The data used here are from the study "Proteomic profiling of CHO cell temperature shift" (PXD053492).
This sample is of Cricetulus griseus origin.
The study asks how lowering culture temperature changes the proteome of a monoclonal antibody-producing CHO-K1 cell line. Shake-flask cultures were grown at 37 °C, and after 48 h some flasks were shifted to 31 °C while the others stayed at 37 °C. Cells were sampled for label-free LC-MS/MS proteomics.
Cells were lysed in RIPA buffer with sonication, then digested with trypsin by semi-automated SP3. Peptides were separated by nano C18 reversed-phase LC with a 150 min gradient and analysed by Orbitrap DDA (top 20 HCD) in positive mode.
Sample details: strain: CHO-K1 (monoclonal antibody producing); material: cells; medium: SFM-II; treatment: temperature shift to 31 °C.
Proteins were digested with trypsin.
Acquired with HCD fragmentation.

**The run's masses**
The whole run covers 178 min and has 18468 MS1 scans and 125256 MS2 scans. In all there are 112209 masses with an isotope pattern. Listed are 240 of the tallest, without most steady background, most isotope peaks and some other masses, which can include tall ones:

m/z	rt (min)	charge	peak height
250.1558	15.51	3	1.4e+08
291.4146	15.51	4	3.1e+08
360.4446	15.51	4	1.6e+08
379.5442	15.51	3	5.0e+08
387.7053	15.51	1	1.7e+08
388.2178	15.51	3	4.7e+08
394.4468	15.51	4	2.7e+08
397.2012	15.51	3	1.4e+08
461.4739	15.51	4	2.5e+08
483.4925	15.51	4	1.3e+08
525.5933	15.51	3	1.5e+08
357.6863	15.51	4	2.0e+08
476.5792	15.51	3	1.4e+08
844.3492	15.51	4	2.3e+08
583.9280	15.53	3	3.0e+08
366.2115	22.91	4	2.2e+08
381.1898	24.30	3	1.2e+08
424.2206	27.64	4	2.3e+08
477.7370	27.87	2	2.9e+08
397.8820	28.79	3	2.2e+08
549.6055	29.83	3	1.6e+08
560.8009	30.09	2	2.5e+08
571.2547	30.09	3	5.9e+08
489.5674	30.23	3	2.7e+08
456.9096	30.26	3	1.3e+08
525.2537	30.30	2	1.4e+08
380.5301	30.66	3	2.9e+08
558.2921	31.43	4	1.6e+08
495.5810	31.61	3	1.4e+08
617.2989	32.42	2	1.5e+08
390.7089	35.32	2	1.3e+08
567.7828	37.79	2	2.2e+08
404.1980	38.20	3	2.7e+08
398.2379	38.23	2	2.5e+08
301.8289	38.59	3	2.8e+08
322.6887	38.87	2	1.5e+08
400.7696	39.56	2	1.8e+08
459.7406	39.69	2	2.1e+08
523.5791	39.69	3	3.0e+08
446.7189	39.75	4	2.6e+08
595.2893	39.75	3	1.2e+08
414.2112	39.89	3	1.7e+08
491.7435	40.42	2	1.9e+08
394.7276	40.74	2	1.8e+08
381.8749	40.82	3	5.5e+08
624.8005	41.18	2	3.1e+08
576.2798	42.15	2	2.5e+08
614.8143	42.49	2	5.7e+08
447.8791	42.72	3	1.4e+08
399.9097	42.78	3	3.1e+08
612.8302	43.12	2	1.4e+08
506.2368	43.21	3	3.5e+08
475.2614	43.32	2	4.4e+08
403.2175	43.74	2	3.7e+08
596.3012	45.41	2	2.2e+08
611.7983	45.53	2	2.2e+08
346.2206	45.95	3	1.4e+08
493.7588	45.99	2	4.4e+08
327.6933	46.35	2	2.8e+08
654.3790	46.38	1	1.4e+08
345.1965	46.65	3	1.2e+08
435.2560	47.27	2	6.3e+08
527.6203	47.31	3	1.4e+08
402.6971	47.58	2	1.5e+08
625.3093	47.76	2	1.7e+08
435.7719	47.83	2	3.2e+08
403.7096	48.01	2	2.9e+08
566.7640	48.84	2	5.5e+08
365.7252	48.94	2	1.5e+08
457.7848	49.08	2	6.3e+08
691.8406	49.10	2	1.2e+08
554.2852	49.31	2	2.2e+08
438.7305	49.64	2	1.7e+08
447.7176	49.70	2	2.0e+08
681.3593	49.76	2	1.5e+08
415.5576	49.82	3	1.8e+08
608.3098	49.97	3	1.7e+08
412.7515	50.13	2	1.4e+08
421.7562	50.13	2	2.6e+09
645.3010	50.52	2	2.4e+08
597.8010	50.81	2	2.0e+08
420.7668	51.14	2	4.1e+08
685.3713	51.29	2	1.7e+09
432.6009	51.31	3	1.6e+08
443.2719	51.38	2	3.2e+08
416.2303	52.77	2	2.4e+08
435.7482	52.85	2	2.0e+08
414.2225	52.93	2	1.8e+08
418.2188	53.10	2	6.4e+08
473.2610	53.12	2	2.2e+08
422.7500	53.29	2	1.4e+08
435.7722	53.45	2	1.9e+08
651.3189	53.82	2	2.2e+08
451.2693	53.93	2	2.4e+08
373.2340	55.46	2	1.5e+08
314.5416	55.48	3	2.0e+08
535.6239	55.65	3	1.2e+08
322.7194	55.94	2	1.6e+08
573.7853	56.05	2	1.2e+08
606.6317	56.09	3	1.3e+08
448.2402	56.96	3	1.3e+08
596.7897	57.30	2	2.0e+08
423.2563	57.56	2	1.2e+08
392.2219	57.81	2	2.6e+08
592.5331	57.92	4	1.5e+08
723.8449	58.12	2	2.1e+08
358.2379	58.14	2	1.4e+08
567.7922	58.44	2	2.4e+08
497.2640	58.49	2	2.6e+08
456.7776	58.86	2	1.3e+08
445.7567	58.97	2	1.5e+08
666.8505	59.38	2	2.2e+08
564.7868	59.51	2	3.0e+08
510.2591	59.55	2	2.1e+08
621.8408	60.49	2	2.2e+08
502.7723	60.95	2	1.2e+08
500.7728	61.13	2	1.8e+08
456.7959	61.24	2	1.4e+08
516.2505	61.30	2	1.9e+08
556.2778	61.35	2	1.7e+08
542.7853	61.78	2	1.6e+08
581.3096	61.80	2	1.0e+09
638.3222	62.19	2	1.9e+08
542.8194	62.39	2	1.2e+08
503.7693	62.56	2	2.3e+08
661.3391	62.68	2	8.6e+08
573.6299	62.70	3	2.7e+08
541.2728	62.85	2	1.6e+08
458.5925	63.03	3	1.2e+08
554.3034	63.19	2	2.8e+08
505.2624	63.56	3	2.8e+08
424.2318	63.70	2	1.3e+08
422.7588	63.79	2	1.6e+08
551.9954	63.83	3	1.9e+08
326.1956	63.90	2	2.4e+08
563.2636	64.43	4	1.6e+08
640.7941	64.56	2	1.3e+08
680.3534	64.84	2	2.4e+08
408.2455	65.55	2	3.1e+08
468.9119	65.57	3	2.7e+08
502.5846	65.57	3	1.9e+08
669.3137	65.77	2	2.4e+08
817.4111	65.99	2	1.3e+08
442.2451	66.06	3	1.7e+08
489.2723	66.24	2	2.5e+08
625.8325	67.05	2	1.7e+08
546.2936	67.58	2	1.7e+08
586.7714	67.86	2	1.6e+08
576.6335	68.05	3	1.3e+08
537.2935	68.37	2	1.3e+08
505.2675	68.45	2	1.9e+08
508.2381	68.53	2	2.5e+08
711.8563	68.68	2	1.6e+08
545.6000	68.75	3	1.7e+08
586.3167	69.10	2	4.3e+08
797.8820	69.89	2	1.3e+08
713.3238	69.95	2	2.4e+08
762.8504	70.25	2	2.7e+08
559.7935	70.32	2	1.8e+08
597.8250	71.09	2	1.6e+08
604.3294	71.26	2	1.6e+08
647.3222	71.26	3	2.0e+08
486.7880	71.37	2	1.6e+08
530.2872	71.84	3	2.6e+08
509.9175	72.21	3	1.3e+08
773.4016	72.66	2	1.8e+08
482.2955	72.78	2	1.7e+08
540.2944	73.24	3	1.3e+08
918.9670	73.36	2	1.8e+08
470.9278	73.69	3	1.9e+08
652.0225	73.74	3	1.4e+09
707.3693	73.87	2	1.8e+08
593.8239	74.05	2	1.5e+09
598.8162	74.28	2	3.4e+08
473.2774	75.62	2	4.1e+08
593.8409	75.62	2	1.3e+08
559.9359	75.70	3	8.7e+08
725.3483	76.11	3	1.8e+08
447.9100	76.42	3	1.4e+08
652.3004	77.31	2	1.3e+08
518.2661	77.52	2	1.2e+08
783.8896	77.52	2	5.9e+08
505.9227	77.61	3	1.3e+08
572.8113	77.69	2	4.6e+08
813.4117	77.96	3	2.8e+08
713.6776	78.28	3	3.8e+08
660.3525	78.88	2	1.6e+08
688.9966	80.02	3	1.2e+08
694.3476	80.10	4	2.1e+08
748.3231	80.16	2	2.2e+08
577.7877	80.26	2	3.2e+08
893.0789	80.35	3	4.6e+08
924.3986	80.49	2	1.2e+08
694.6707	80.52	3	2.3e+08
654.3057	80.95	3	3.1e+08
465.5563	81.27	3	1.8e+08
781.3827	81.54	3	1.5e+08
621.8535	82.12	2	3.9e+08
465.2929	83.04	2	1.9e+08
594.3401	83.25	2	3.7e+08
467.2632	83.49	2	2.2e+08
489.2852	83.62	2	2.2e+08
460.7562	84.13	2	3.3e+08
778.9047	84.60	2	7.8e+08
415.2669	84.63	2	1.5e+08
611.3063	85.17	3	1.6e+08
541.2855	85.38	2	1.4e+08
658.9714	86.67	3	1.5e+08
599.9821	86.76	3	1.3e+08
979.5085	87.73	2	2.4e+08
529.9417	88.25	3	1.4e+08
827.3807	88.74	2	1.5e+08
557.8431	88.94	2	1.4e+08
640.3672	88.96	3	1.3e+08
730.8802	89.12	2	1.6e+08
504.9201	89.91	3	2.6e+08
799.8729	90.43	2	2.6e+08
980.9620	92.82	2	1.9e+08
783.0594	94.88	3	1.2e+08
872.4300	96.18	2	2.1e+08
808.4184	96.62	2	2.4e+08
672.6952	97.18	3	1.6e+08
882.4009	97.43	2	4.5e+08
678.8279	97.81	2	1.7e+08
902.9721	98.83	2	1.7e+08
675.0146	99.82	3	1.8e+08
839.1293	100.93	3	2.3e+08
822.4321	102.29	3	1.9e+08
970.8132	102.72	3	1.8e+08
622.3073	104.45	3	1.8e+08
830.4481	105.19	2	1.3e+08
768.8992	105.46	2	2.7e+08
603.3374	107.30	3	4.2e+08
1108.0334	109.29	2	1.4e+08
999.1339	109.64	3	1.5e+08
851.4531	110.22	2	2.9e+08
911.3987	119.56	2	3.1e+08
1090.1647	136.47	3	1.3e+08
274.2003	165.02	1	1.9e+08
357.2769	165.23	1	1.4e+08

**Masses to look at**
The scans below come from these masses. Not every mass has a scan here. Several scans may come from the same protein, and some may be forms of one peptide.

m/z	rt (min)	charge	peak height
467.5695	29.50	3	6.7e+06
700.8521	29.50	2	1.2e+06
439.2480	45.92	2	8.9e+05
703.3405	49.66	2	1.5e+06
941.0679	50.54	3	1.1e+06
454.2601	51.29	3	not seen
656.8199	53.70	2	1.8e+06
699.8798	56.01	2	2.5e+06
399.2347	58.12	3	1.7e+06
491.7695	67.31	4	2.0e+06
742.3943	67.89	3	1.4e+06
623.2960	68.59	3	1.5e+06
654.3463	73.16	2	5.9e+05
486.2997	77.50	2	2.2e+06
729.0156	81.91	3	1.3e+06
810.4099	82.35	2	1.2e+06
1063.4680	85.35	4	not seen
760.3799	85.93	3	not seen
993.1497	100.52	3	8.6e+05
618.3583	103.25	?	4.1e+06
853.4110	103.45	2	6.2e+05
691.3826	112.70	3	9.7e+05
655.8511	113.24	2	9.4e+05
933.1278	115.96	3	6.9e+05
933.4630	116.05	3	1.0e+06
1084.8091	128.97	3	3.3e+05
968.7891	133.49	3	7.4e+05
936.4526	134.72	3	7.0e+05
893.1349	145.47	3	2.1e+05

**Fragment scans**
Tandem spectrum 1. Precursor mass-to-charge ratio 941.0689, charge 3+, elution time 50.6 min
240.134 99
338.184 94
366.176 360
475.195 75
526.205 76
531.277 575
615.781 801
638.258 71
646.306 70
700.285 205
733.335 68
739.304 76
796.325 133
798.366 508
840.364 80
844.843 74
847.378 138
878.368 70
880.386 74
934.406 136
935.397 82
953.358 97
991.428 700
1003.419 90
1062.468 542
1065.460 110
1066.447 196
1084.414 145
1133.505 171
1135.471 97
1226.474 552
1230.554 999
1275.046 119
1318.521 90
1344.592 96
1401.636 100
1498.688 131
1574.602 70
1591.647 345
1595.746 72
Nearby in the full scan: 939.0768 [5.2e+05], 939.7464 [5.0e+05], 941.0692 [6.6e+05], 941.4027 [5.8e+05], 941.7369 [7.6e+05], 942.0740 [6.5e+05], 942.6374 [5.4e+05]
Explained peaks:
y5	531.28
y6 +D	646.31
y7 +S	733.34
y8 +N	847.38
y9 +S	934.41
y10 +G	991.43
y11 +A	1062.47
y12 +A	1133.51
y13 +P	1230.55
y13(2+)	615.78
y14 +N	1344.59
y15 +G	1401.64
y16 +P	1498.69
y17 +P	1595.75
y17(2+)	798.37
b8	880.39
b10 +AD	1066.45
b11 +C(+57.02)	1226.47
b14(2+) +PPG	739.30
b15 +N	1591.65
b15(2+)	796.33
b16(2+) +P	844.84
b15-NH3	1574.60
prec-NH3(3+)	935.40
int PAA	240.13
int PPGN	366.18
int KADC(+57.02)	475.20
Peptide call: AAMGEEYKADC(+57.02)PPGNPAAGSNSDPDATK
Estimated confidence: 0.99

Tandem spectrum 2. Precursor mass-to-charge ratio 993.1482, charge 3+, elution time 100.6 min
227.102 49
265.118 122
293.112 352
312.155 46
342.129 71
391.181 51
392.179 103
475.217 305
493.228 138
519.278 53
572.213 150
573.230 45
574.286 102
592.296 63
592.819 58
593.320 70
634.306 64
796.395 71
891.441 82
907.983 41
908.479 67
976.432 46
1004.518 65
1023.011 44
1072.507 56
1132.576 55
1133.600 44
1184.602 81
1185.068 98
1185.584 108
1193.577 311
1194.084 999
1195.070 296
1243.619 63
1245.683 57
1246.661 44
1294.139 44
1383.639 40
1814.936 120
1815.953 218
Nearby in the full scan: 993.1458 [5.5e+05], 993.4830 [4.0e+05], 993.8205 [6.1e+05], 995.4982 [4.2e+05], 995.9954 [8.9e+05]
Explained peaks:
y3 +DEK	391.18
y4 +K	519.28
y5 +D	634.31
y8 +SAV	891.44
y9 +I	1004.52
y10 +Q	1132.58
y11 +L	1245.68
y16	1814.94
y16(2+)	907.98
y18(2+) +TE	1023.01
y21(2+) +PED	1193.58
b2 +YE	293.11
b3 +V	392.18
b4 +T	493.23
b5 +V	592.30
b23(2+)	1294.14
y21-NH3(2+)	1185.07
b4-H2O	475.22
b5-H2O	574.29
a2	265.12
int PE	227.10
int PED	342.13
y16(2+) iso1	908.48
y16 iso1	1815.95
Peptide call: YEVTVPEDTEPETEILQISAVDKDEK
Estimated confidence: 0.99

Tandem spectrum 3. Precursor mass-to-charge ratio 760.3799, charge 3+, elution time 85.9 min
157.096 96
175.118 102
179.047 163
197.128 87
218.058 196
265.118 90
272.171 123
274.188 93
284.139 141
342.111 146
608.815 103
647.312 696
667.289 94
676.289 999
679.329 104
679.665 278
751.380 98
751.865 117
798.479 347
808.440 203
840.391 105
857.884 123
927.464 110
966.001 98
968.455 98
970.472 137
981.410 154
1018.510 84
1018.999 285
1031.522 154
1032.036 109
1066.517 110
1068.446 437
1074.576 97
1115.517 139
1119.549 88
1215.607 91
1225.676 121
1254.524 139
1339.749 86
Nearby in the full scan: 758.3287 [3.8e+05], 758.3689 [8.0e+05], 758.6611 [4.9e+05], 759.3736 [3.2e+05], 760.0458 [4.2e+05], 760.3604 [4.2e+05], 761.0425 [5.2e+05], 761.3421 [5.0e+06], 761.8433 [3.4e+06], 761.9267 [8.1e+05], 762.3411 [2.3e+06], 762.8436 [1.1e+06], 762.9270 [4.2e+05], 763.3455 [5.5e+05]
Explained peaks:
y1 +R	175.12
y2 +P	272.17
y7	798.48
y11	1225.68
y14(2+) +YLN	808.44
y17(2+) +DSI	966.00
y18(2+) +M	1031.52
b2 +GC(+57.02)	218.06
Peptide call: GC(+57.02)MDSIYLNGQELPLTSKPR
Estimated confidence: 0.90

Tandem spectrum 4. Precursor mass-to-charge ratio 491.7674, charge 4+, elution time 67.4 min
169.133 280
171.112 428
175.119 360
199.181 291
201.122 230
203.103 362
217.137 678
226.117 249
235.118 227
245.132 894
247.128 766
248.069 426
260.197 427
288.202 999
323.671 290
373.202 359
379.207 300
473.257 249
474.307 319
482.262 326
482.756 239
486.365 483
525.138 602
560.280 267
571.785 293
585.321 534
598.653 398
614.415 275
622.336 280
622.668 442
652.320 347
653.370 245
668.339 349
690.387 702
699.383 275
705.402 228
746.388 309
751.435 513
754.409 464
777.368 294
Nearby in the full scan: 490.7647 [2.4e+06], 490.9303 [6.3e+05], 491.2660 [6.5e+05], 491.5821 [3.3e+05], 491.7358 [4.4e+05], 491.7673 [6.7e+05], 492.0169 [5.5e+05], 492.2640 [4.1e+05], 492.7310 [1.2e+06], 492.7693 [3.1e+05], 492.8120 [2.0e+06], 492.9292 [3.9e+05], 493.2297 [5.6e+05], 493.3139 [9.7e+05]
Explained peaks:
y1 +R	175.12
y2 +I	288.20
y5 +HID	653.37
y12(2+)	690.39
y16(3+)	598.65
y17(3+) +A	622.34
b2 +VA	171.11
y17(3+) iso1	622.67
Peptide call: VADNGKPQLSSLTHIDIR
Estimated confidence: 0.90

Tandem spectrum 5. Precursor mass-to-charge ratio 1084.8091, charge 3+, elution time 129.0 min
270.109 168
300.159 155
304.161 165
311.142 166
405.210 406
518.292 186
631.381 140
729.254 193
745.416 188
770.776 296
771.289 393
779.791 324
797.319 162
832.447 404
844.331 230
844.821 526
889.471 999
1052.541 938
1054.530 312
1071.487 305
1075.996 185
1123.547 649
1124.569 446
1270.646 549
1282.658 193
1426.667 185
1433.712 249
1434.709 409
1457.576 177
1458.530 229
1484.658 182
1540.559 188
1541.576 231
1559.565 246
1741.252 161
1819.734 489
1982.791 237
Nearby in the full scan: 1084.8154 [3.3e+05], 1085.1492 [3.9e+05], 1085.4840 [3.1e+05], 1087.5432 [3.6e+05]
Explained peaks: no assignments
Peptide call: no reliable match

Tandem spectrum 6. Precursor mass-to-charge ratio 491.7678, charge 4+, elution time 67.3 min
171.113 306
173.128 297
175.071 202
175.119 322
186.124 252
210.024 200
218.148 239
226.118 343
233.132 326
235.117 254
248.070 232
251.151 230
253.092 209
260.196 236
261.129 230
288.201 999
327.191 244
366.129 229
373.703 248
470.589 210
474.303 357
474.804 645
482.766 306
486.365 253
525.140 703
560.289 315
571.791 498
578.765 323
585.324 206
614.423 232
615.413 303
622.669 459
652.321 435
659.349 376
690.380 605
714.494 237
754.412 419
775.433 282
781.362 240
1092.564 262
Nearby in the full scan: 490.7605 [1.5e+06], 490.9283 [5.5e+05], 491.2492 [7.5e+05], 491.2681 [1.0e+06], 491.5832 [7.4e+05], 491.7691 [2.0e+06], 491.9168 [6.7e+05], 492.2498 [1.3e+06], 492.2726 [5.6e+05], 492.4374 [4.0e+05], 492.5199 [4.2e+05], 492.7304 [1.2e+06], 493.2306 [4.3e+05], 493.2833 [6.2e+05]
Same precursor as scan 4 and at about the same time. Shared peaks include that scan's b2, y1, y2 and y12(2+).
Explained peaks:
y1 +R	175.12
y2 +I	288.20
y5(2+) +HID	327.19
y6 +T	754.41
y12(2+)	690.38
b2 +VA	171.11
Peptide call: VADNGKPQLSSLTHIDIR
Estimated confidence: 0.90

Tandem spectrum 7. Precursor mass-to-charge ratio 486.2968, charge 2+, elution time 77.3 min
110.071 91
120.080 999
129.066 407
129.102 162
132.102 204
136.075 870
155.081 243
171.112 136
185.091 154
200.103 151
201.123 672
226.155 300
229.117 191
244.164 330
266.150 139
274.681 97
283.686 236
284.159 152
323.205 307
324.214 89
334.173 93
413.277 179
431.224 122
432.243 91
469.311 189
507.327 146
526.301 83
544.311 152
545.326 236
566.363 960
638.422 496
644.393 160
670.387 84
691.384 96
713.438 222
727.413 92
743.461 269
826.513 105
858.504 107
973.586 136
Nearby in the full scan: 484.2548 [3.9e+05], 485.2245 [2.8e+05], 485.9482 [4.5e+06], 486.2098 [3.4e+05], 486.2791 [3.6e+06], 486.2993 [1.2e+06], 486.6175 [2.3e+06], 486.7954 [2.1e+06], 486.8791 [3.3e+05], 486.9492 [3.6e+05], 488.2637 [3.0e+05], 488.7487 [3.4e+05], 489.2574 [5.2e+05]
Explained peaks:
y1 +L	132.10
y4 +PAL	413.28
y6 +PK	638.42
y8 +GY	858.50
b2 +IG	171.11
b3 +Y	334.17
b4 +P	431.22
b7 +KPA	727.41
int PKP	323.21
int PKPAL	507.33
immonium Y	136.08
Peptide call: IGYPKPALL
Estimated confidence: 0.99

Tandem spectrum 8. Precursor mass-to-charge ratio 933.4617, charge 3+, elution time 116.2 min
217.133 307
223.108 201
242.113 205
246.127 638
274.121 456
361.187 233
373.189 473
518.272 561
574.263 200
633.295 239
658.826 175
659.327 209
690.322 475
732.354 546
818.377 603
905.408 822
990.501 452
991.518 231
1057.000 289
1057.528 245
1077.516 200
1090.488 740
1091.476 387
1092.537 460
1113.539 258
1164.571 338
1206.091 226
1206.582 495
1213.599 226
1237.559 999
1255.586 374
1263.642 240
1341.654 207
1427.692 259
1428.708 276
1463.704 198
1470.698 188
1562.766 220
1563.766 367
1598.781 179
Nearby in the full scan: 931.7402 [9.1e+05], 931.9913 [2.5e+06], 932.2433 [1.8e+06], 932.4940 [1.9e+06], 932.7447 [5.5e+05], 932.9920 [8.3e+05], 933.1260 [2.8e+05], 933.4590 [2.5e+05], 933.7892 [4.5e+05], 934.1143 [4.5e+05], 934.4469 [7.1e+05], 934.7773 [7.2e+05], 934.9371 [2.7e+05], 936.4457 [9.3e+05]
Explained peaks: no assignments
Peptide call: no confident match

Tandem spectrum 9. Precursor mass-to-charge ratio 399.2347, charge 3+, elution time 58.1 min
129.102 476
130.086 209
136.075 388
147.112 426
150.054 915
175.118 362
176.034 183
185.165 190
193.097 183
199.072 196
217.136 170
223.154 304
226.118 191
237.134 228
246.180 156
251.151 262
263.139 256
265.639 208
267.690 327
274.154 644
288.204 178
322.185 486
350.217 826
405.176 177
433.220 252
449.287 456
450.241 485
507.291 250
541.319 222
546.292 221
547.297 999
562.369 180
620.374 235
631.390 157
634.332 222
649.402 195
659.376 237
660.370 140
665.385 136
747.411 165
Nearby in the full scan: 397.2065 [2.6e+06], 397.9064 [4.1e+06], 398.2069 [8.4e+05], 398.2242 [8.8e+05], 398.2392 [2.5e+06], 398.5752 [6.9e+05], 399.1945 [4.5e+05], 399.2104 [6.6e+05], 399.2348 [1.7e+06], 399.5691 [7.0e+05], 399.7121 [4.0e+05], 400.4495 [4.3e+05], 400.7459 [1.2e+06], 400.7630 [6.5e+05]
Explained peaks:
y1 +R	175.12
y2 +F	322.19
y3 +Q	450.24
y4 +P	547.30
y4(2+)	274.15
y5 +S	634.33
y6 +I	747.41
b3 +VIH	350.22
b4 +V	449.29
b5 +I	562.37
b6 +S	649.40
y3-NH3	433.22
y4-NH3(2+)	265.64
b6-H2O	631.39
a2	185.17
int IH-CO	223.15
int PQ	226.12
int HV	237.13
int IH	251.15
Peptide call: VIHVISPQFR
Estimated confidence: 0.99

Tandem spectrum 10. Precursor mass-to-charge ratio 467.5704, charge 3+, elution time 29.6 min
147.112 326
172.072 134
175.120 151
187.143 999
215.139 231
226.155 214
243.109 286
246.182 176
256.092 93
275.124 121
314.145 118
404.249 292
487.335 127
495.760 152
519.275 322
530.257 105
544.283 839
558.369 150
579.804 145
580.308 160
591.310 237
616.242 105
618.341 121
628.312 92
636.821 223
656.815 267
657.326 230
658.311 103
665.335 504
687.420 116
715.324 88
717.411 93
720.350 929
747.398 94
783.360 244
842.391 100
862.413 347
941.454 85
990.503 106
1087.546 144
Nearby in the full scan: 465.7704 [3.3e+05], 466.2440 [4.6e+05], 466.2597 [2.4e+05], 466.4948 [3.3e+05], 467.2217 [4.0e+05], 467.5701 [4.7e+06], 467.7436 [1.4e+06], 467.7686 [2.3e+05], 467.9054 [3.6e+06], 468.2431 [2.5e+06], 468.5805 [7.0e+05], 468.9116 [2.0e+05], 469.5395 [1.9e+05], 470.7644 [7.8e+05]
Explained peaks:
y1 +K	147.11
y2 +V	246.18
y4 +SA	404.25
y5 +D	519.28
y6 +V	618.34
y8 +DE	862.41
y9 +K	990.50
y9(2+)	495.76
y10 +P	1087.55
y10(2+)	544.28
y11(2+) +A	579.80
y12(2+) +N	636.82
y13(2+) +G	665.34
b3 +AGN	243.11
b4 +A	314.15
b8	783.36
y12-NH3(2+)	628.31
y13-NH3(2+)	656.82
int GN	172.07
int PK	226.16
y11(2+) iso1	580.31
Peptide call: AGNAPKDEVDSAVK
Estimated confidence: 0.99

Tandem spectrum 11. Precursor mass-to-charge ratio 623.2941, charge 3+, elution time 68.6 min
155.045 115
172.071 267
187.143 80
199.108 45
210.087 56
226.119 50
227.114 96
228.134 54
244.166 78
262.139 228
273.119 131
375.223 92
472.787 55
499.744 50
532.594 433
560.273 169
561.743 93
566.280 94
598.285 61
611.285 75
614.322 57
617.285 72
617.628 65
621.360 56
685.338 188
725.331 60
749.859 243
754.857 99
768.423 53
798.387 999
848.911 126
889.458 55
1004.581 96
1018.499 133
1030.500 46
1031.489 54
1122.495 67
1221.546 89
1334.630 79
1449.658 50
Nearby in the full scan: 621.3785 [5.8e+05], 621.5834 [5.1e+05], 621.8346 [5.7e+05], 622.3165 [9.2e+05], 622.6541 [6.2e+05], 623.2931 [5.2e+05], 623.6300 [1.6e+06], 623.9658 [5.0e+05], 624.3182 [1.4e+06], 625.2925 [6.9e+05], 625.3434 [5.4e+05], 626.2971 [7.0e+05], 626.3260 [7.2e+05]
Explained peaks:
y2 +DK	262.14
y3 +I	375.22
y5 +FV	621.36
y6 +F	768.42
y11(2+)	685.34
y12(2+) +E	749.86
y13(2+) +P	798.39
y13(3+)	532.59
y14(2+) +T	848.91
y14(3+)	566.28
b2 +GN	172.07
b3 +T	273.12
b2-NH3	155.05
prec-NH3(3+)	617.63
int TP	199.11
Peptide call: GNTPESNRDEFFVIDK
Estimated confidence: 0.99

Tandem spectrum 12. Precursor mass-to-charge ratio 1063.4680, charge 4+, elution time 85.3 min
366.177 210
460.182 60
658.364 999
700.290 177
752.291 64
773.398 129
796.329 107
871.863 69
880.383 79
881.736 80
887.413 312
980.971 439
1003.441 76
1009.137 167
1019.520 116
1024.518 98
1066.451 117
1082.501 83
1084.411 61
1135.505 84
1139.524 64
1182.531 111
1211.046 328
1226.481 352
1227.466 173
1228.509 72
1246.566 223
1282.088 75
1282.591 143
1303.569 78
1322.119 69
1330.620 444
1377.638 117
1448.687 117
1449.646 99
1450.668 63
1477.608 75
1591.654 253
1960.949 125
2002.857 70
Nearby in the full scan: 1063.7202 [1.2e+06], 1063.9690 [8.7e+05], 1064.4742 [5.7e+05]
Compared with scan 1, the neutral mass is about 1429.66 Da heavier. Recurring here: that scan's b8, b10, b11, b15 and b15(2+). Moved by the same mass, divided by the ion's charge: scan 1's y5 to 1960.95 (y17 here), y13(2+) to 1330.62 (y25(2+) here).
Explained peaks:
y5	658.36
y6 +D	773.40
y8 +FV	1019.52
y11 +NED	1377.64
y12 +A	1448.69
y17	1960.95
y17(2+)	980.97
y21(2+)	1182.53
y22(2+) +G	1211.05
y23(2+) +A	1246.57
y24(2+) +A	1282.09
y25(2+) +P	1330.62
y25(3+)	887.41
y29(3+)	1009.14
b5	460.18
b7 +EY	752.29
b8 +K	880.38
b10 +AD	1066.45
b11 +C(+57.02)	1226.48
b14 +PPG	1477.61
b15 +N	1591.65
b15(2+)	796.33
y25-NH3(2+)	1322.12
b17-NH3(2+)	871.86
int PPGN	366.18
y24(2+) iso1	1282.59
Peptide call: AAMGEEYKADC(+57.02)PPGNPAAGSNSDPDATKANEDFVDPWTVR
Estimated confidence: 0.90

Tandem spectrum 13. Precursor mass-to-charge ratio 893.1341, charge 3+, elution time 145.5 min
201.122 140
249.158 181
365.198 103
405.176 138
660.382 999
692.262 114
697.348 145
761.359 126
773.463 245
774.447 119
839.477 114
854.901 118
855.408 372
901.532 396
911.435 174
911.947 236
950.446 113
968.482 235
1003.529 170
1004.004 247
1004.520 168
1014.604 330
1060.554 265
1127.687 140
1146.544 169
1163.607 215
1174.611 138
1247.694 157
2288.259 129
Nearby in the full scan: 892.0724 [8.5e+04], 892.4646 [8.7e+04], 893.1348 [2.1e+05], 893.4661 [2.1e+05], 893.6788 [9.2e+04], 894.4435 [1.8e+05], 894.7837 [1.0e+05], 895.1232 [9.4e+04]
Explained peaks:
y5	660.38
y6 +I	773.46
y8 +LQ	1014.60
y9 +I	1127.69
b3 +QFE	405.18
b10	1146.54
Peptide call: QFELPMLTEGFQEILQIPFQLR
Estimated confidence: 0.90

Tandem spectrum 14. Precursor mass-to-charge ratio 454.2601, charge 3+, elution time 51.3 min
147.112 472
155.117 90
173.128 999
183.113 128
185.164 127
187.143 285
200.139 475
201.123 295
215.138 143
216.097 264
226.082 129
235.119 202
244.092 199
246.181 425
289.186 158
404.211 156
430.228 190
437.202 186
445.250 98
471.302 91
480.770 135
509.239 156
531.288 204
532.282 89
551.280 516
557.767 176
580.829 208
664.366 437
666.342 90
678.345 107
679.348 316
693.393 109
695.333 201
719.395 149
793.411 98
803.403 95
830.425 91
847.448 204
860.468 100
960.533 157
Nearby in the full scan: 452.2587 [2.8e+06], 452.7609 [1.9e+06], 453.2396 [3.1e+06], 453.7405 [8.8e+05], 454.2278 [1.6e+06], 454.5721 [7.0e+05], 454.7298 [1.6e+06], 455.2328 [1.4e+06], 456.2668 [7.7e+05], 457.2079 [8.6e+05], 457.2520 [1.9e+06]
Explained peaks:
y1 +K	147.11
y6	719.40
y7 +Q	847.45
y8 +L	960.53
y8(2+)	480.77
y9(2+) +T	531.29
y10(2+) +V	580.83
b2 +TV	201.12
y7-NH3	830.43
b2-H2O	183.11
a2	173.13
Peptide call: TVVTLQDSLEKK
Estimated confidence: 0.99
Probable co-eluting peptide: NELFDAAK (2+), giving b2 244.09, y3 289.19, y4 404.21, y5 551.28, y6 664.37, y7 793.41

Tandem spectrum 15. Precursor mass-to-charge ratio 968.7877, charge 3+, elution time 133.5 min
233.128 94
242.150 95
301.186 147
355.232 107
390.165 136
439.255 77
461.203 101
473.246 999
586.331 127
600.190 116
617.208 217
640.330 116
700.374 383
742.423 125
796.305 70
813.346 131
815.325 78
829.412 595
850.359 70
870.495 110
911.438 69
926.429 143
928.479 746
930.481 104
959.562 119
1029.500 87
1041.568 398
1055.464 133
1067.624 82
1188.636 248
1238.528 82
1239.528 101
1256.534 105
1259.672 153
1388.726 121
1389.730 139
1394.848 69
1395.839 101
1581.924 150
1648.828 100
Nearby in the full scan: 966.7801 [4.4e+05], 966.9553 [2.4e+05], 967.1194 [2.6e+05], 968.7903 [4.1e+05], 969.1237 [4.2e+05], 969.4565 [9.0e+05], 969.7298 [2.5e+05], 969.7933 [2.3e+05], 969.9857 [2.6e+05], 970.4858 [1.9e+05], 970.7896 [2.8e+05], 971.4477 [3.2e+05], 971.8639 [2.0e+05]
Explained peaks:
y5	473.25
y6 +L	586.33
y7 +N	700.37
y8 +E	829.41
y9 +V	928.48
y10 +I	1041.57
y11 +F	1188.64
y12 +A	1259.67
y13 +E	1388.73
y15 +PY	1648.83
b6	617.21
b8 +PV	813.35
b9 +L	926.43
b10 +E	1055.46
b12 +SN	1256.53
b6-NH3	600.19
b8-NH3	796.31
b12-H2O	1238.53
b12-NH3	1239.53
int PYE	390.17
int PVLE	439.26
int PYEA	461.20
int PVLESN	640.33
y13 iso1	1389.73
Peptide call: DANDNSPVLESNPYEAFIVENLPGGSR
Estimated confidence: 0.99

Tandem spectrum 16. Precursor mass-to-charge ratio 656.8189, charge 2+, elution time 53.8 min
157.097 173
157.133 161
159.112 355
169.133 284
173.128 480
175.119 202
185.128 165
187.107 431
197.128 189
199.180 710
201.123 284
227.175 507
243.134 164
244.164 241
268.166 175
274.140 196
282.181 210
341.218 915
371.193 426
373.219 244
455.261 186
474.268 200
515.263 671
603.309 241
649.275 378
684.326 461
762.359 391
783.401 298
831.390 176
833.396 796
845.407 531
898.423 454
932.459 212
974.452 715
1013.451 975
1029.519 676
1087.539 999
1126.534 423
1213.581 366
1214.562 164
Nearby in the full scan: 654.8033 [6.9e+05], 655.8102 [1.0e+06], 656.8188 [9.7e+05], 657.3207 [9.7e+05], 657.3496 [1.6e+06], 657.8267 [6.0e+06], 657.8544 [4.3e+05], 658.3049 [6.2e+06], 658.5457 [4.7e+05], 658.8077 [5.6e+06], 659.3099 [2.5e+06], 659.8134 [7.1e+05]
Explained peaks:
y2 +PK	244.16
y3 +P	341.22
y4 +N	455.26
y6 +ND	684.33
y7 +V	783.40
y8 +D	898.42
y9 +D	1013.45
y10 +L	1126.53
y11 +S	1213.58
b2 +VS	187.11
b3-H2O	282.18
a2	159.11
Peptide call: VSLDDVNDNPPK
Estimated confidence: 0.99
Probable co-eluting peptide: LIIENQETPRT (2+), giving b2 227.18, y3 373.22, y4 474.27, y5 603.31, y7 845.41, y8 974.45, y9 1087.54

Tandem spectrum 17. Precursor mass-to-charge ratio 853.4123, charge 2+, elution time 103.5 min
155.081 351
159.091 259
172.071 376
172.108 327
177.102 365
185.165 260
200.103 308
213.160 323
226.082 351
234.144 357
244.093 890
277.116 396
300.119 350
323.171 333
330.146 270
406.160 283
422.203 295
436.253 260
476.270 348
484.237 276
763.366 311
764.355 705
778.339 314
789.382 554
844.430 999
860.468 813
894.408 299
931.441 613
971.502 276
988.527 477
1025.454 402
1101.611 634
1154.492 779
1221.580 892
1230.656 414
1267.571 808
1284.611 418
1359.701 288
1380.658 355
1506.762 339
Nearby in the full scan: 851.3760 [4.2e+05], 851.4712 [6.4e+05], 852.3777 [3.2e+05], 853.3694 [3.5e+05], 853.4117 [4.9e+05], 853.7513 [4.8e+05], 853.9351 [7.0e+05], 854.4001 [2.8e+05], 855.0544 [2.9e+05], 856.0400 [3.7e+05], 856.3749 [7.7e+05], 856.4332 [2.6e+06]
Explained peaks:
y6	763.37
y7 +M	894.41
y8 +M	1025.45
y9 +E	1154.49
y10 +L	1267.57
y11 +L	1380.66
b2 +GP	155.08
b5-NH3	422.20
Peptide call: GPGNLLEMMYQEPAR
Estimated confidence: 0.90
Probable co-eluting peptide: QAFEELQGDLVELSK (2+), giving b2 200.10, y2 234.14, y4 476.27, y8 860.47, y9 988.53, y10 1101.61, y11 1230.66, y12 1359.70, y13 1506.76

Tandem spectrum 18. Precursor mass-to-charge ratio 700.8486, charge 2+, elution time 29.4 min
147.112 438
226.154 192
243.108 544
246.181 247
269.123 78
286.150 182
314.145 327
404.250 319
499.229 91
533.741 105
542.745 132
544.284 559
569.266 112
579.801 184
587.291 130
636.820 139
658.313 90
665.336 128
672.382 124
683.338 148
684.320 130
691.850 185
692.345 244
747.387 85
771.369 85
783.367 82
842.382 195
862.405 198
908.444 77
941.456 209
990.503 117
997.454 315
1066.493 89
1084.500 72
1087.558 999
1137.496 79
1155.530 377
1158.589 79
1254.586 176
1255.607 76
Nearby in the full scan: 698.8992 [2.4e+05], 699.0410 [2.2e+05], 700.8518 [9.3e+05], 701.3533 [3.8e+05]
Same neutral mass as scan 10, at another charge and at about the same time. Recurring here: that scan's y4, y8, y9, y10, y10(2+), y11(2+), y12(2+) and y13(2+).
Explained peaks:
y1 +K	147.11
y2 +V	246.18
y4 +SA	404.25
y7 +EVD	747.39
y8 +D	862.41
y9 +K	990.50
y10 +P	1087.56
y10(2+)	544.28
y11 +A	1158.59
y11(2+)	579.80
y12(2+) +N	636.82
y13(2+) +G	665.34
b3 +AGN	243.11
b4 +A	314.15
b8	783.37
b10 +VD	997.45
b10(2+)	499.23
b11 +S	1084.50
b11(2+)	542.75
b12 +A	1155.53
b13 +V	1254.59
y12-NH3	1255.61
b11-H2O	1066.49
b11-H2O(2+)	533.74
b12-H2O	1137.50
b12-H2O(2+)	569.27
a4	286.15
prec-H2O(2+)	691.85
prec-NH3(2+)	692.35
int PK	226.15
int PKDEVD	684.32
Peptide call: AGNAPKDEVDSAVK
Estimated confidence: 0.99

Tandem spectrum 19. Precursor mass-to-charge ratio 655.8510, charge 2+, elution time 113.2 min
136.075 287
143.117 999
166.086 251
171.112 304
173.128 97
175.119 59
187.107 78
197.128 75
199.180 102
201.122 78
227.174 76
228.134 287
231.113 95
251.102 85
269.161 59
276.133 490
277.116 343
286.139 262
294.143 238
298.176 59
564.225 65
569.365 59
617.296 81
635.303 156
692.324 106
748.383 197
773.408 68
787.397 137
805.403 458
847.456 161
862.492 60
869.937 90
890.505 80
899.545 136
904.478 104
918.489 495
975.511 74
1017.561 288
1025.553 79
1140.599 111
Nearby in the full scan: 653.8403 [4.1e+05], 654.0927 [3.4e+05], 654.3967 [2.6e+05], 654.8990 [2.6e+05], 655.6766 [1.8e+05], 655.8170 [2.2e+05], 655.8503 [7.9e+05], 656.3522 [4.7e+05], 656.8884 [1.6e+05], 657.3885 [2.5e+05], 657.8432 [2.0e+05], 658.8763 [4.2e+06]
Explained peaks:
y1 +F	166.09
y2 +Q	294.14
y7	862.49
y8 +Y	1025.55
y9 +D	1140.60
b2 +GI	171.11
b3 +D	286.14
b5 +YD	564.23
b6 +K	692.32
b7 +L	805.40
b8 +I	918.49
b9 +V	1017.56
y2-H2O	276.13
y2-NH3	277.12
b7-H2O	787.40
a2	143.12
int LI-CO	199.18
int LI	227.17
int VQ	228.13
immonium Y	136.08
Peptide call: GIDYDKLIVQF
Estimated confidence: 0.99

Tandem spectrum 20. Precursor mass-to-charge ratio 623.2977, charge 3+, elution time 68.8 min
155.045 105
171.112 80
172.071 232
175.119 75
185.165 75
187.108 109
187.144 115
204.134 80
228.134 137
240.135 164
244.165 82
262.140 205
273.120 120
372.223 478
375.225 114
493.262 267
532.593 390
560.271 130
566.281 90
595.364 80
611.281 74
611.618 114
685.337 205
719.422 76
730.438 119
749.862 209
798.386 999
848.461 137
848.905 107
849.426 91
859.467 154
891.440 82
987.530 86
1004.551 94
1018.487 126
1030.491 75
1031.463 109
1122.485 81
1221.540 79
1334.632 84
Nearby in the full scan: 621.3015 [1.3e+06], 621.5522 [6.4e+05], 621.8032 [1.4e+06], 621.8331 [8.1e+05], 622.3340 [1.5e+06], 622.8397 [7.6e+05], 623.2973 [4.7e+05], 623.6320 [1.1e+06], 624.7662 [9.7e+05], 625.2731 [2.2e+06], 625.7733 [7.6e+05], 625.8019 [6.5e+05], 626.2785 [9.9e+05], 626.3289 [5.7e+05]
The same precursor as scan 11 and at about the same time. Recurring here: scan 11's y2, y3, y11(2+), y12(2+), y13(2+), y13(3+), y14(2+) and y14(3+).
Explained peaks:
y2 +DK	262.14
y3 +I	375.23
y11(2+)	685.34
y12(2+) +E	749.86
y13(2+) +P	798.39
y13(3+)	532.59
y14(2+) +T	848.91
y14(3+)	566.28
b2 +GN	172.07
b3 +T	273.12
b2-NH3	155.05
Peptide call: GNTPESNRDEFFVIDK
Estimated confidence: 0.90

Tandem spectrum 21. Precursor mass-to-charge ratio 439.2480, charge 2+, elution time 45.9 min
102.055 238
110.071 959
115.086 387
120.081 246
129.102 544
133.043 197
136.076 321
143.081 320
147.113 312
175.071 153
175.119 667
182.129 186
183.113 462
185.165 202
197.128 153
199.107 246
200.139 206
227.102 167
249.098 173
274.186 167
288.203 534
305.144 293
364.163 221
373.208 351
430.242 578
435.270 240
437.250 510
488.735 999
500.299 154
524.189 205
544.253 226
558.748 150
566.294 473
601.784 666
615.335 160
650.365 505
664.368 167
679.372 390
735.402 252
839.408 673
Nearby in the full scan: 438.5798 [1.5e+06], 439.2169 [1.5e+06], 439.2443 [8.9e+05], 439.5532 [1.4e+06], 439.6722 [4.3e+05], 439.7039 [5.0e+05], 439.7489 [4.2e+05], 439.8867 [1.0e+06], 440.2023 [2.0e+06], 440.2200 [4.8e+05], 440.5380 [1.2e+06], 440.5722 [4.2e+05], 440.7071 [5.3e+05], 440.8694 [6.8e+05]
Explained peaks:
y1 +R	175.12
y2 +I	288.20
y3 +F	435.27
y5 +NT	650.37
a2	200.14
prec-H2O(2+)	430.24
immonium F	120.08
Peptide call: QVNTFIR
Estimated confidence: 0.99

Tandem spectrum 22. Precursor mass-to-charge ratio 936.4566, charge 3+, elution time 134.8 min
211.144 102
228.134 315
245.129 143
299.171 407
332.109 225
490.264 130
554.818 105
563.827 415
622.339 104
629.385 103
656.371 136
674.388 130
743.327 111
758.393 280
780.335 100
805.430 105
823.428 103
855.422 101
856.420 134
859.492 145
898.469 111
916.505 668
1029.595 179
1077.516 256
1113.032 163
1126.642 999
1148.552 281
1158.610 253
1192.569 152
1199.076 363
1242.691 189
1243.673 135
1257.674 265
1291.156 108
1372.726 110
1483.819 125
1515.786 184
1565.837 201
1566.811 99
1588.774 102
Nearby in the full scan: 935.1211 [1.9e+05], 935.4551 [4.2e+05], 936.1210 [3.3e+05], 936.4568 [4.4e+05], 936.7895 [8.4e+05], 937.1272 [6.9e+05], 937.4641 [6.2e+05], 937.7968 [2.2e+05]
Explained peaks:
y7	859.49
y8 +G	916.51
y9 +I	1029.60
y10 +P	1126.64
y10(2+)	563.83
y11 +M	1257.67
y12 +D	1372.73
y14 +SE	1588.77
y10-H2O(2+)	554.82
int SED	332.11
Peptide call: FSEPFYTYAISEDMPIGTEIDLIR
Estimated confidence: 0.90

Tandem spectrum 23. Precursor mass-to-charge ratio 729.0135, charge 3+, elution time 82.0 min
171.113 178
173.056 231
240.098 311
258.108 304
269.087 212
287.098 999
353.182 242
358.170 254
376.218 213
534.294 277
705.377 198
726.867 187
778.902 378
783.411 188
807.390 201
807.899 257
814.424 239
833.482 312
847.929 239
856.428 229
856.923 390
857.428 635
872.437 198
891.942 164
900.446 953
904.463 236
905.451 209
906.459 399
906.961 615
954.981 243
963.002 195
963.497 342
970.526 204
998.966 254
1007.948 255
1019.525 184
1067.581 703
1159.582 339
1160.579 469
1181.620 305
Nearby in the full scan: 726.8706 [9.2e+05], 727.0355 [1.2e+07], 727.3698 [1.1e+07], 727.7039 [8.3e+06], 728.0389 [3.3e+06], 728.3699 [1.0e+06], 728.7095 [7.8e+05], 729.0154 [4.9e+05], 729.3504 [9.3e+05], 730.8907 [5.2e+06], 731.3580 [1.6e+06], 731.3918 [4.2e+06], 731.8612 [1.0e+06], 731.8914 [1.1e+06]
Explained peaks:
y3 +TQK	376.22
y8	833.48
y9 +H	970.53
y10 +P	1067.58
y10(2+)	534.29
y11 +N	1181.62
y13(2+) +DI	705.38
y14(2+) +F	778.90
y15(2+) +A	814.42
y17(2+) +GD	900.45
b2 +DG	173.06
b3 +N	287.10
y17-NH3(2+)	891.94
b3-H2O	269.09
Peptide call: DGNVGDAFDINPHSGSIITQK
Estimated confidence: 0.90

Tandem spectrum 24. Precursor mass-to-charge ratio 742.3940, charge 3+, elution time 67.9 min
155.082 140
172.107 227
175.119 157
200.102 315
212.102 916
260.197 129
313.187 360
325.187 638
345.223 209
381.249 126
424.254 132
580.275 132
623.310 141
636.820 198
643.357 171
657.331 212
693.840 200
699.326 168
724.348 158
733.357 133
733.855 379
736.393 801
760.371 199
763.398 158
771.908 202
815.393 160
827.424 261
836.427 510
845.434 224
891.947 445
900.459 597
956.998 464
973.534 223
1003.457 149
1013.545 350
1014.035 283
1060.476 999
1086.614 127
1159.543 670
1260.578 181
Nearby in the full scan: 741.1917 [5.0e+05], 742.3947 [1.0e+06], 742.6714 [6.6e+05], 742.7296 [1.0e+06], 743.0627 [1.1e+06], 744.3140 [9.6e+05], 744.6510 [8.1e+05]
Explained peaks:
y2 +IK	260.20
y7	845.43
y8 +K	973.53
y9 +I	1086.61
y11(2+) +AQ	643.36
y13(2+) +QE	771.91
y14(2+) +E	836.43
y15(2+) +Q	900.46
y16(2+) +I	957.00
y17(2+) +L	1013.55
b2 +QA	200.10
b3 +L	313.19
y7-H2O	827.42
y13-NH3(2+)	763.40
y15-NH3(2+)	891.95
a2	172.11
prec-H2O(3+)	736.39
Peptide call: QALIQEQEAQIKEQEAQIK
Estimated confidence: 0.99

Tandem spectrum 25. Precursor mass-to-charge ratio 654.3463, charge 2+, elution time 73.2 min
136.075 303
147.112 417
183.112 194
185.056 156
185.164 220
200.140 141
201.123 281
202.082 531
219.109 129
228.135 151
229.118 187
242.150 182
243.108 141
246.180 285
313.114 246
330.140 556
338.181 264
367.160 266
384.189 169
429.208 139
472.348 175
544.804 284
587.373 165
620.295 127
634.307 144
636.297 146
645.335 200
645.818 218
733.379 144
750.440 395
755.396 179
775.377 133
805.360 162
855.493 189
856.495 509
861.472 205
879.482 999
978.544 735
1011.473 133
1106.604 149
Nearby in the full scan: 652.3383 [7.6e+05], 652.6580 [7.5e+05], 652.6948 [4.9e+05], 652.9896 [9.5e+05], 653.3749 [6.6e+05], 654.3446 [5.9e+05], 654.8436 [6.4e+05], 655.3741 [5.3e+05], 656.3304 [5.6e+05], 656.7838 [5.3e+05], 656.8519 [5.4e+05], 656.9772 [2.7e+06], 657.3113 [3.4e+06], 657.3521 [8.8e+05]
Explained peaks:
y1 +K	147.11
y2 +V	246.18
y4 +LI	472.35
y5 +D	587.37
y6 +Y	750.44
y7 +E	879.48
y8 +V	978.54
y9 +Q	1106.60
b2 +SN	202.08
b3 +Q	330.14
b4 +V	429.21
y7-H2O	861.47
y9-H2O(2+)	544.80
b2-NH3	185.06
b3-NH3	313.11
prec-H2O(2+)	645.34
int QV-CO	200.14
int VE-CO	201.12
int QV	228.14
int VE	229.12
int NQ	243.11
immonium Y	136.08
Peptide call: SNQVEYDLIVK
Estimated confidence: 0.99

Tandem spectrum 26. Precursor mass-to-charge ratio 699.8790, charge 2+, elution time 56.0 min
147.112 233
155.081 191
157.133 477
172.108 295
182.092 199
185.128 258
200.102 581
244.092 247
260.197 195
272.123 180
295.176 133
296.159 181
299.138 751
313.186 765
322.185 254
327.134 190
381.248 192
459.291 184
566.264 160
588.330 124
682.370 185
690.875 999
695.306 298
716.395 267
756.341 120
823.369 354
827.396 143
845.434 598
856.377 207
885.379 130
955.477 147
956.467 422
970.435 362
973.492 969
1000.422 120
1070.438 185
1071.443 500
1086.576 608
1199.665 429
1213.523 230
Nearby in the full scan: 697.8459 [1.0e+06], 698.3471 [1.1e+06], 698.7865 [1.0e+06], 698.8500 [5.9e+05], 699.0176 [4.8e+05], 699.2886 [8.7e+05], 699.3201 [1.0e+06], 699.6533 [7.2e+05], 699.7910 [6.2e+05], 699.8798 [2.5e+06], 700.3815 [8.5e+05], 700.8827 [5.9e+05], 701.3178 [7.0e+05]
Compared with scan 24, the neutral mass is about 826.42 Da lighter. Shared peaks include scan 24's b2, b3, y2 and y7. Shifted by that mass: scan 24's y8 to 147.11 (y1 here).
Explained peaks:
y1 +K	147.11
y2 +I	260.20
y4 +AQ	459.29
y5 +E	588.33
y6 +Q	716.40
y7 +E	845.43
y8 +Q	973.49
y9 +I	1086.58
y10 +L	1199.67
b2 +QA	200.10
b3 +L	313.19
y8-H2O	955.48
y8-NH3	956.47
b2-H2O	182.09
b3-H2O	295.18
b3-NH3	296.16
a2	172.11
prec-H2O(2+)	690.88
int AL-CO	157.13
int AL	185.13
Peptide call: QALIQEQEAQIK
Estimated confidence: 0.99

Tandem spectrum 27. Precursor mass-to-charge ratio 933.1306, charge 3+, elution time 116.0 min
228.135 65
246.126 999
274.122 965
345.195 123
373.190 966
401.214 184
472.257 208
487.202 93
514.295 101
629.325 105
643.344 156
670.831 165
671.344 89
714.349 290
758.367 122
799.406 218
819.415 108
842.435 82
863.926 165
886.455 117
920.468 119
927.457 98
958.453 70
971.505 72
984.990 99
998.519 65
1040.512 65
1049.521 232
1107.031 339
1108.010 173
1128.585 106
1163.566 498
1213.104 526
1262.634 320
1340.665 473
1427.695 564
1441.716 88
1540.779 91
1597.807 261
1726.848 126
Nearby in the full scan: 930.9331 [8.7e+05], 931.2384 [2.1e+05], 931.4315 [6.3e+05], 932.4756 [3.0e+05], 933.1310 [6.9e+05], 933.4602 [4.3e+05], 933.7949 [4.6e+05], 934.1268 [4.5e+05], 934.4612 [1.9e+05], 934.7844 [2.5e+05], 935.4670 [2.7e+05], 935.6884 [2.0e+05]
Explained peaks:
y3 +PER	401.21
y4 +L	514.30
y5 +E	643.34
y6 +D	758.37
y7 +K	886.46
y9 +EL	1128.59
y11 +PD	1340.67
y11(2+)	670.83
y12 +S	1427.70
y12(2+)	714.35
y13 +I	1540.78
y14 +G	1597.81
y14(2+)	799.41
y15 +E	1726.85
y15(2+)	863.93
y16(2+) +L	920.47
y17(2+) +E	984.99
y18(2+) +E	1049.52
y19(2+) +D	1107.03
y20(2+) +L	1163.57
y21(2+) +V	1213.10
y22(2+) +V	1262.63
b2 +C(+57.02)L	274.12
b3 +V	373.19
b4 +V	472.26
b8	958.45
y18-H2O(2+)	1040.51
a2	246.13
a3	345.20
prec-NH3(3+)	927.46
int LDEE	487.20
Peptide call: C(+57.02)LVVLDEELEGISPDELKDELPER
Estimated confidence: 0.99

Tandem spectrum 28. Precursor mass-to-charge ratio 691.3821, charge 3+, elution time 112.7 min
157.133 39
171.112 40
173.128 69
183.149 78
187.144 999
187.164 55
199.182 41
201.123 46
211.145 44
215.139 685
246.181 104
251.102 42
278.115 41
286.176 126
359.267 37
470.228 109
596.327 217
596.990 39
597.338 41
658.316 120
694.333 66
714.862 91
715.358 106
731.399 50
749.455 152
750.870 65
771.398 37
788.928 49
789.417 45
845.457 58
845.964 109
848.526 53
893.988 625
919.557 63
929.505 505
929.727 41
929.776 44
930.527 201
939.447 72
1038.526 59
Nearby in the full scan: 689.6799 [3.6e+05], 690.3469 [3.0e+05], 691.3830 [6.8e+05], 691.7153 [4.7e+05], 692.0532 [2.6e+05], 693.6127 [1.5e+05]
Explained peaks:
y2 +VK	246.18
y3 +L	359.27
y6 +YNL	749.46
y7 +V	848.53
y8 +A	919.56
y12(2+)	731.40
y13(2+) +D	788.93
y14(2+) +L	845.46
y15(2+) +P	893.99
y15(3+)	596.33
y16(2+) +A	929.51
b2 +TL	215.14
b3 +A	286.18
a2	187.14
int AV	171.11
int PL-CO	183.15
int PL	211.15
int YN	278.12
y14(2+) iso1	845.96
Peptide call: TLAPLDREEQAVYNLLVK
Estimated confidence: 0.99

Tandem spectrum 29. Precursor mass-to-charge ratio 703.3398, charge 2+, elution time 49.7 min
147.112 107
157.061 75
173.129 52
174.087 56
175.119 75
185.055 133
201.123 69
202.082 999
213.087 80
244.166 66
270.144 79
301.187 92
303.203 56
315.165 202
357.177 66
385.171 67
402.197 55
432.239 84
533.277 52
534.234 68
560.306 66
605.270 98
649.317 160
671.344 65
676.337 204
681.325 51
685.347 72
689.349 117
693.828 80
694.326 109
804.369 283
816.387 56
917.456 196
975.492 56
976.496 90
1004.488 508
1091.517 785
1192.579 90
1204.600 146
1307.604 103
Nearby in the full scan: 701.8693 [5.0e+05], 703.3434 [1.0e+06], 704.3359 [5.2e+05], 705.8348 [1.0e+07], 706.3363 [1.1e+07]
Explained peaks:
y1 +K	147.11
y3 +GV	303.20
y4 +E	432.24
y5 +Q	560.31
y6 +E	689.35
y7 +D	804.37
y8 +L	917.46
y9 +S	1004.49
y10 +S	1091.52
y11 +L	1204.60
b2 +SN	202.08
b3 +L	315.17
b4 +S	402.20
b2-NH3	185.06
b4-NH3	385.17
a2	174.09
int LS-CO	173.13
int LS	201.12
Peptide call: SNLSSLDEQEGVK
Estimated confidence: 0.99

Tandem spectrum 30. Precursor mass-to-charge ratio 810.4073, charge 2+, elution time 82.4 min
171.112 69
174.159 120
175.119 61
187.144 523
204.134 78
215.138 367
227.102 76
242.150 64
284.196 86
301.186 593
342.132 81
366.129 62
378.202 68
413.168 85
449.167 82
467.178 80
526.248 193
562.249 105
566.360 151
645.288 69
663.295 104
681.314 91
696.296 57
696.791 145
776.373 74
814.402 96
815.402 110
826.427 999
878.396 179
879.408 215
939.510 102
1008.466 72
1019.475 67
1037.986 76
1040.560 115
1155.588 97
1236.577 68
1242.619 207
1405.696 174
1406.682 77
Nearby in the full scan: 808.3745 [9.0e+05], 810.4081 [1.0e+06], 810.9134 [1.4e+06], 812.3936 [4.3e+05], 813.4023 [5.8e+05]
Explained peaks:
y2 +GK	204.13
y3 +P	301.19
y8	826.43
y9 +I	939.51
y10 +T	1040.56
y11 +D	1155.59
y12 +S	1242.62
b2 +TL	215.14
b3 +Y	378.20
b6 +SDT	681.31
b5-H2O	562.25
b6-H2O	663.30
b7-H2O	776.37
a2	187.14
int PE	227.10
int PED	342.13
int YSD	366.13
int PEDA	413.17
int YSDT	467.18
int PEDAL	526.25
Peptide call: TLYSDTIPEDALPGK
Estimated confidence: 0.99

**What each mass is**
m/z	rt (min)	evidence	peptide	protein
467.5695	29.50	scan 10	AGNAPKDEVDSAVK	Wars1
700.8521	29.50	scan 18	AGNAPKDEVDSAVK	Wars1
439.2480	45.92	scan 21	QVNTFIR	Methylcytosine dioxygenase TET (A0A061I1Y8)
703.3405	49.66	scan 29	SNLSSLDEQEGVK	Ggct
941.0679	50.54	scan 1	AAMGEEYKADC(+57.02)PPGNPAAGSNSDPDATK	Wars1
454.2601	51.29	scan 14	TVVTLQDSLEKK	Bst2
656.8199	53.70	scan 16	VSLDDVNDNPPK	Fat1
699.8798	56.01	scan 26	QALIQEQEAQIK	Bst2
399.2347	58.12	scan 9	VIHVISPQFR	Fat1
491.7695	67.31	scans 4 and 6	VADNGKPQLSSLTHIDIR	Fat1
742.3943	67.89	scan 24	QALIQEQEAQIKEQEAQIK	Bst2
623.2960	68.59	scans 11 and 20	GNTPESNRDEFFVIDK	Fat1
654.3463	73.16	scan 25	SNQVEYDLIVK	Fat1
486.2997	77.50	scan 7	IGYPKPALL	Wars1
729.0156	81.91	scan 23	DGNVGDAFDINPHSGSIITQK	Fat1
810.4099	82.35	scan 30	TLYSDTIPEDALPGK	Fat1
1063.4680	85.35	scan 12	AAMGEEYKADC(+57.02)PPGNPAAGSNSDPDATKANEDFVDPWTVR	Wars1
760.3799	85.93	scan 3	GC(+57.02)MDSIYLNGQELPLTSKPR	Fat1
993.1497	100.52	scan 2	YEVTVPEDTEPETEILQISAVDKDEK	Fat1
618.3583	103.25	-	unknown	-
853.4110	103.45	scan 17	GPGNLLEMMYQEPAR	Methylcytosine dioxygenase TET (A0A061I1Y8)
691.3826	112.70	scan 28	TLAPLDREEQAVYNLLVK	Fat1
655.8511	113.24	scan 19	GIDYDKLIVQF	Wars1
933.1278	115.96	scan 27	C(+57.02)LVVLDEELEGISPDELKDELPER	Gmfb
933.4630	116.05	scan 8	unknown	-
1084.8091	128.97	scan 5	unknown	-
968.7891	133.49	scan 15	DANDNSPVLESNPYEAFIVENLPGGSR	Fat1
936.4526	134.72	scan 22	FSEPFYTYAISEDMPIGTEIDLIR	Fat1
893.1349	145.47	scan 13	QFELPMLTEGFQEILQIPFQLR	Pnkp

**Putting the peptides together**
- Scans 1, 7, 10, 12, 18 and 19: 5 peptides of Tryptophan--tRNA ligase, cytoplasmic (Wars1, A0A8C2MNR7). These scans cover residues 32-45, 56-95, 101-111 and 331-339 of its 481 residues.
- Scans 2, 3, 4, 6, 9, 11, 15, 16, 20, 22, 23, 25, 28 and 30: 12 peptides of FAT atypical cadherin 1 (Fat1, A0A8C2MWG9). These scans cover residues 353-362, 916-927, 1462-1487, 1629-1639, 1704-1724, 2704-2727, 2741-2756, 2802-2828, 3027-3041, 3082-3099, 3518-3535 and 3976-3995 of its 4601 residues.
- Scans 14, 24 and 26: 3 peptides of Bone marrow stromal antigen 2 (Bst2, Q6WRU0). These scans cover residues 95-106 and 114-132 of its 203 residues.
- Scans 17 and 21: 2 peptides of Methylcytosine dioxygenase TET (H671_8g19564, A0A061I1Y8). These scans cover residues 91-105 and 269-275 of its 2062 residues.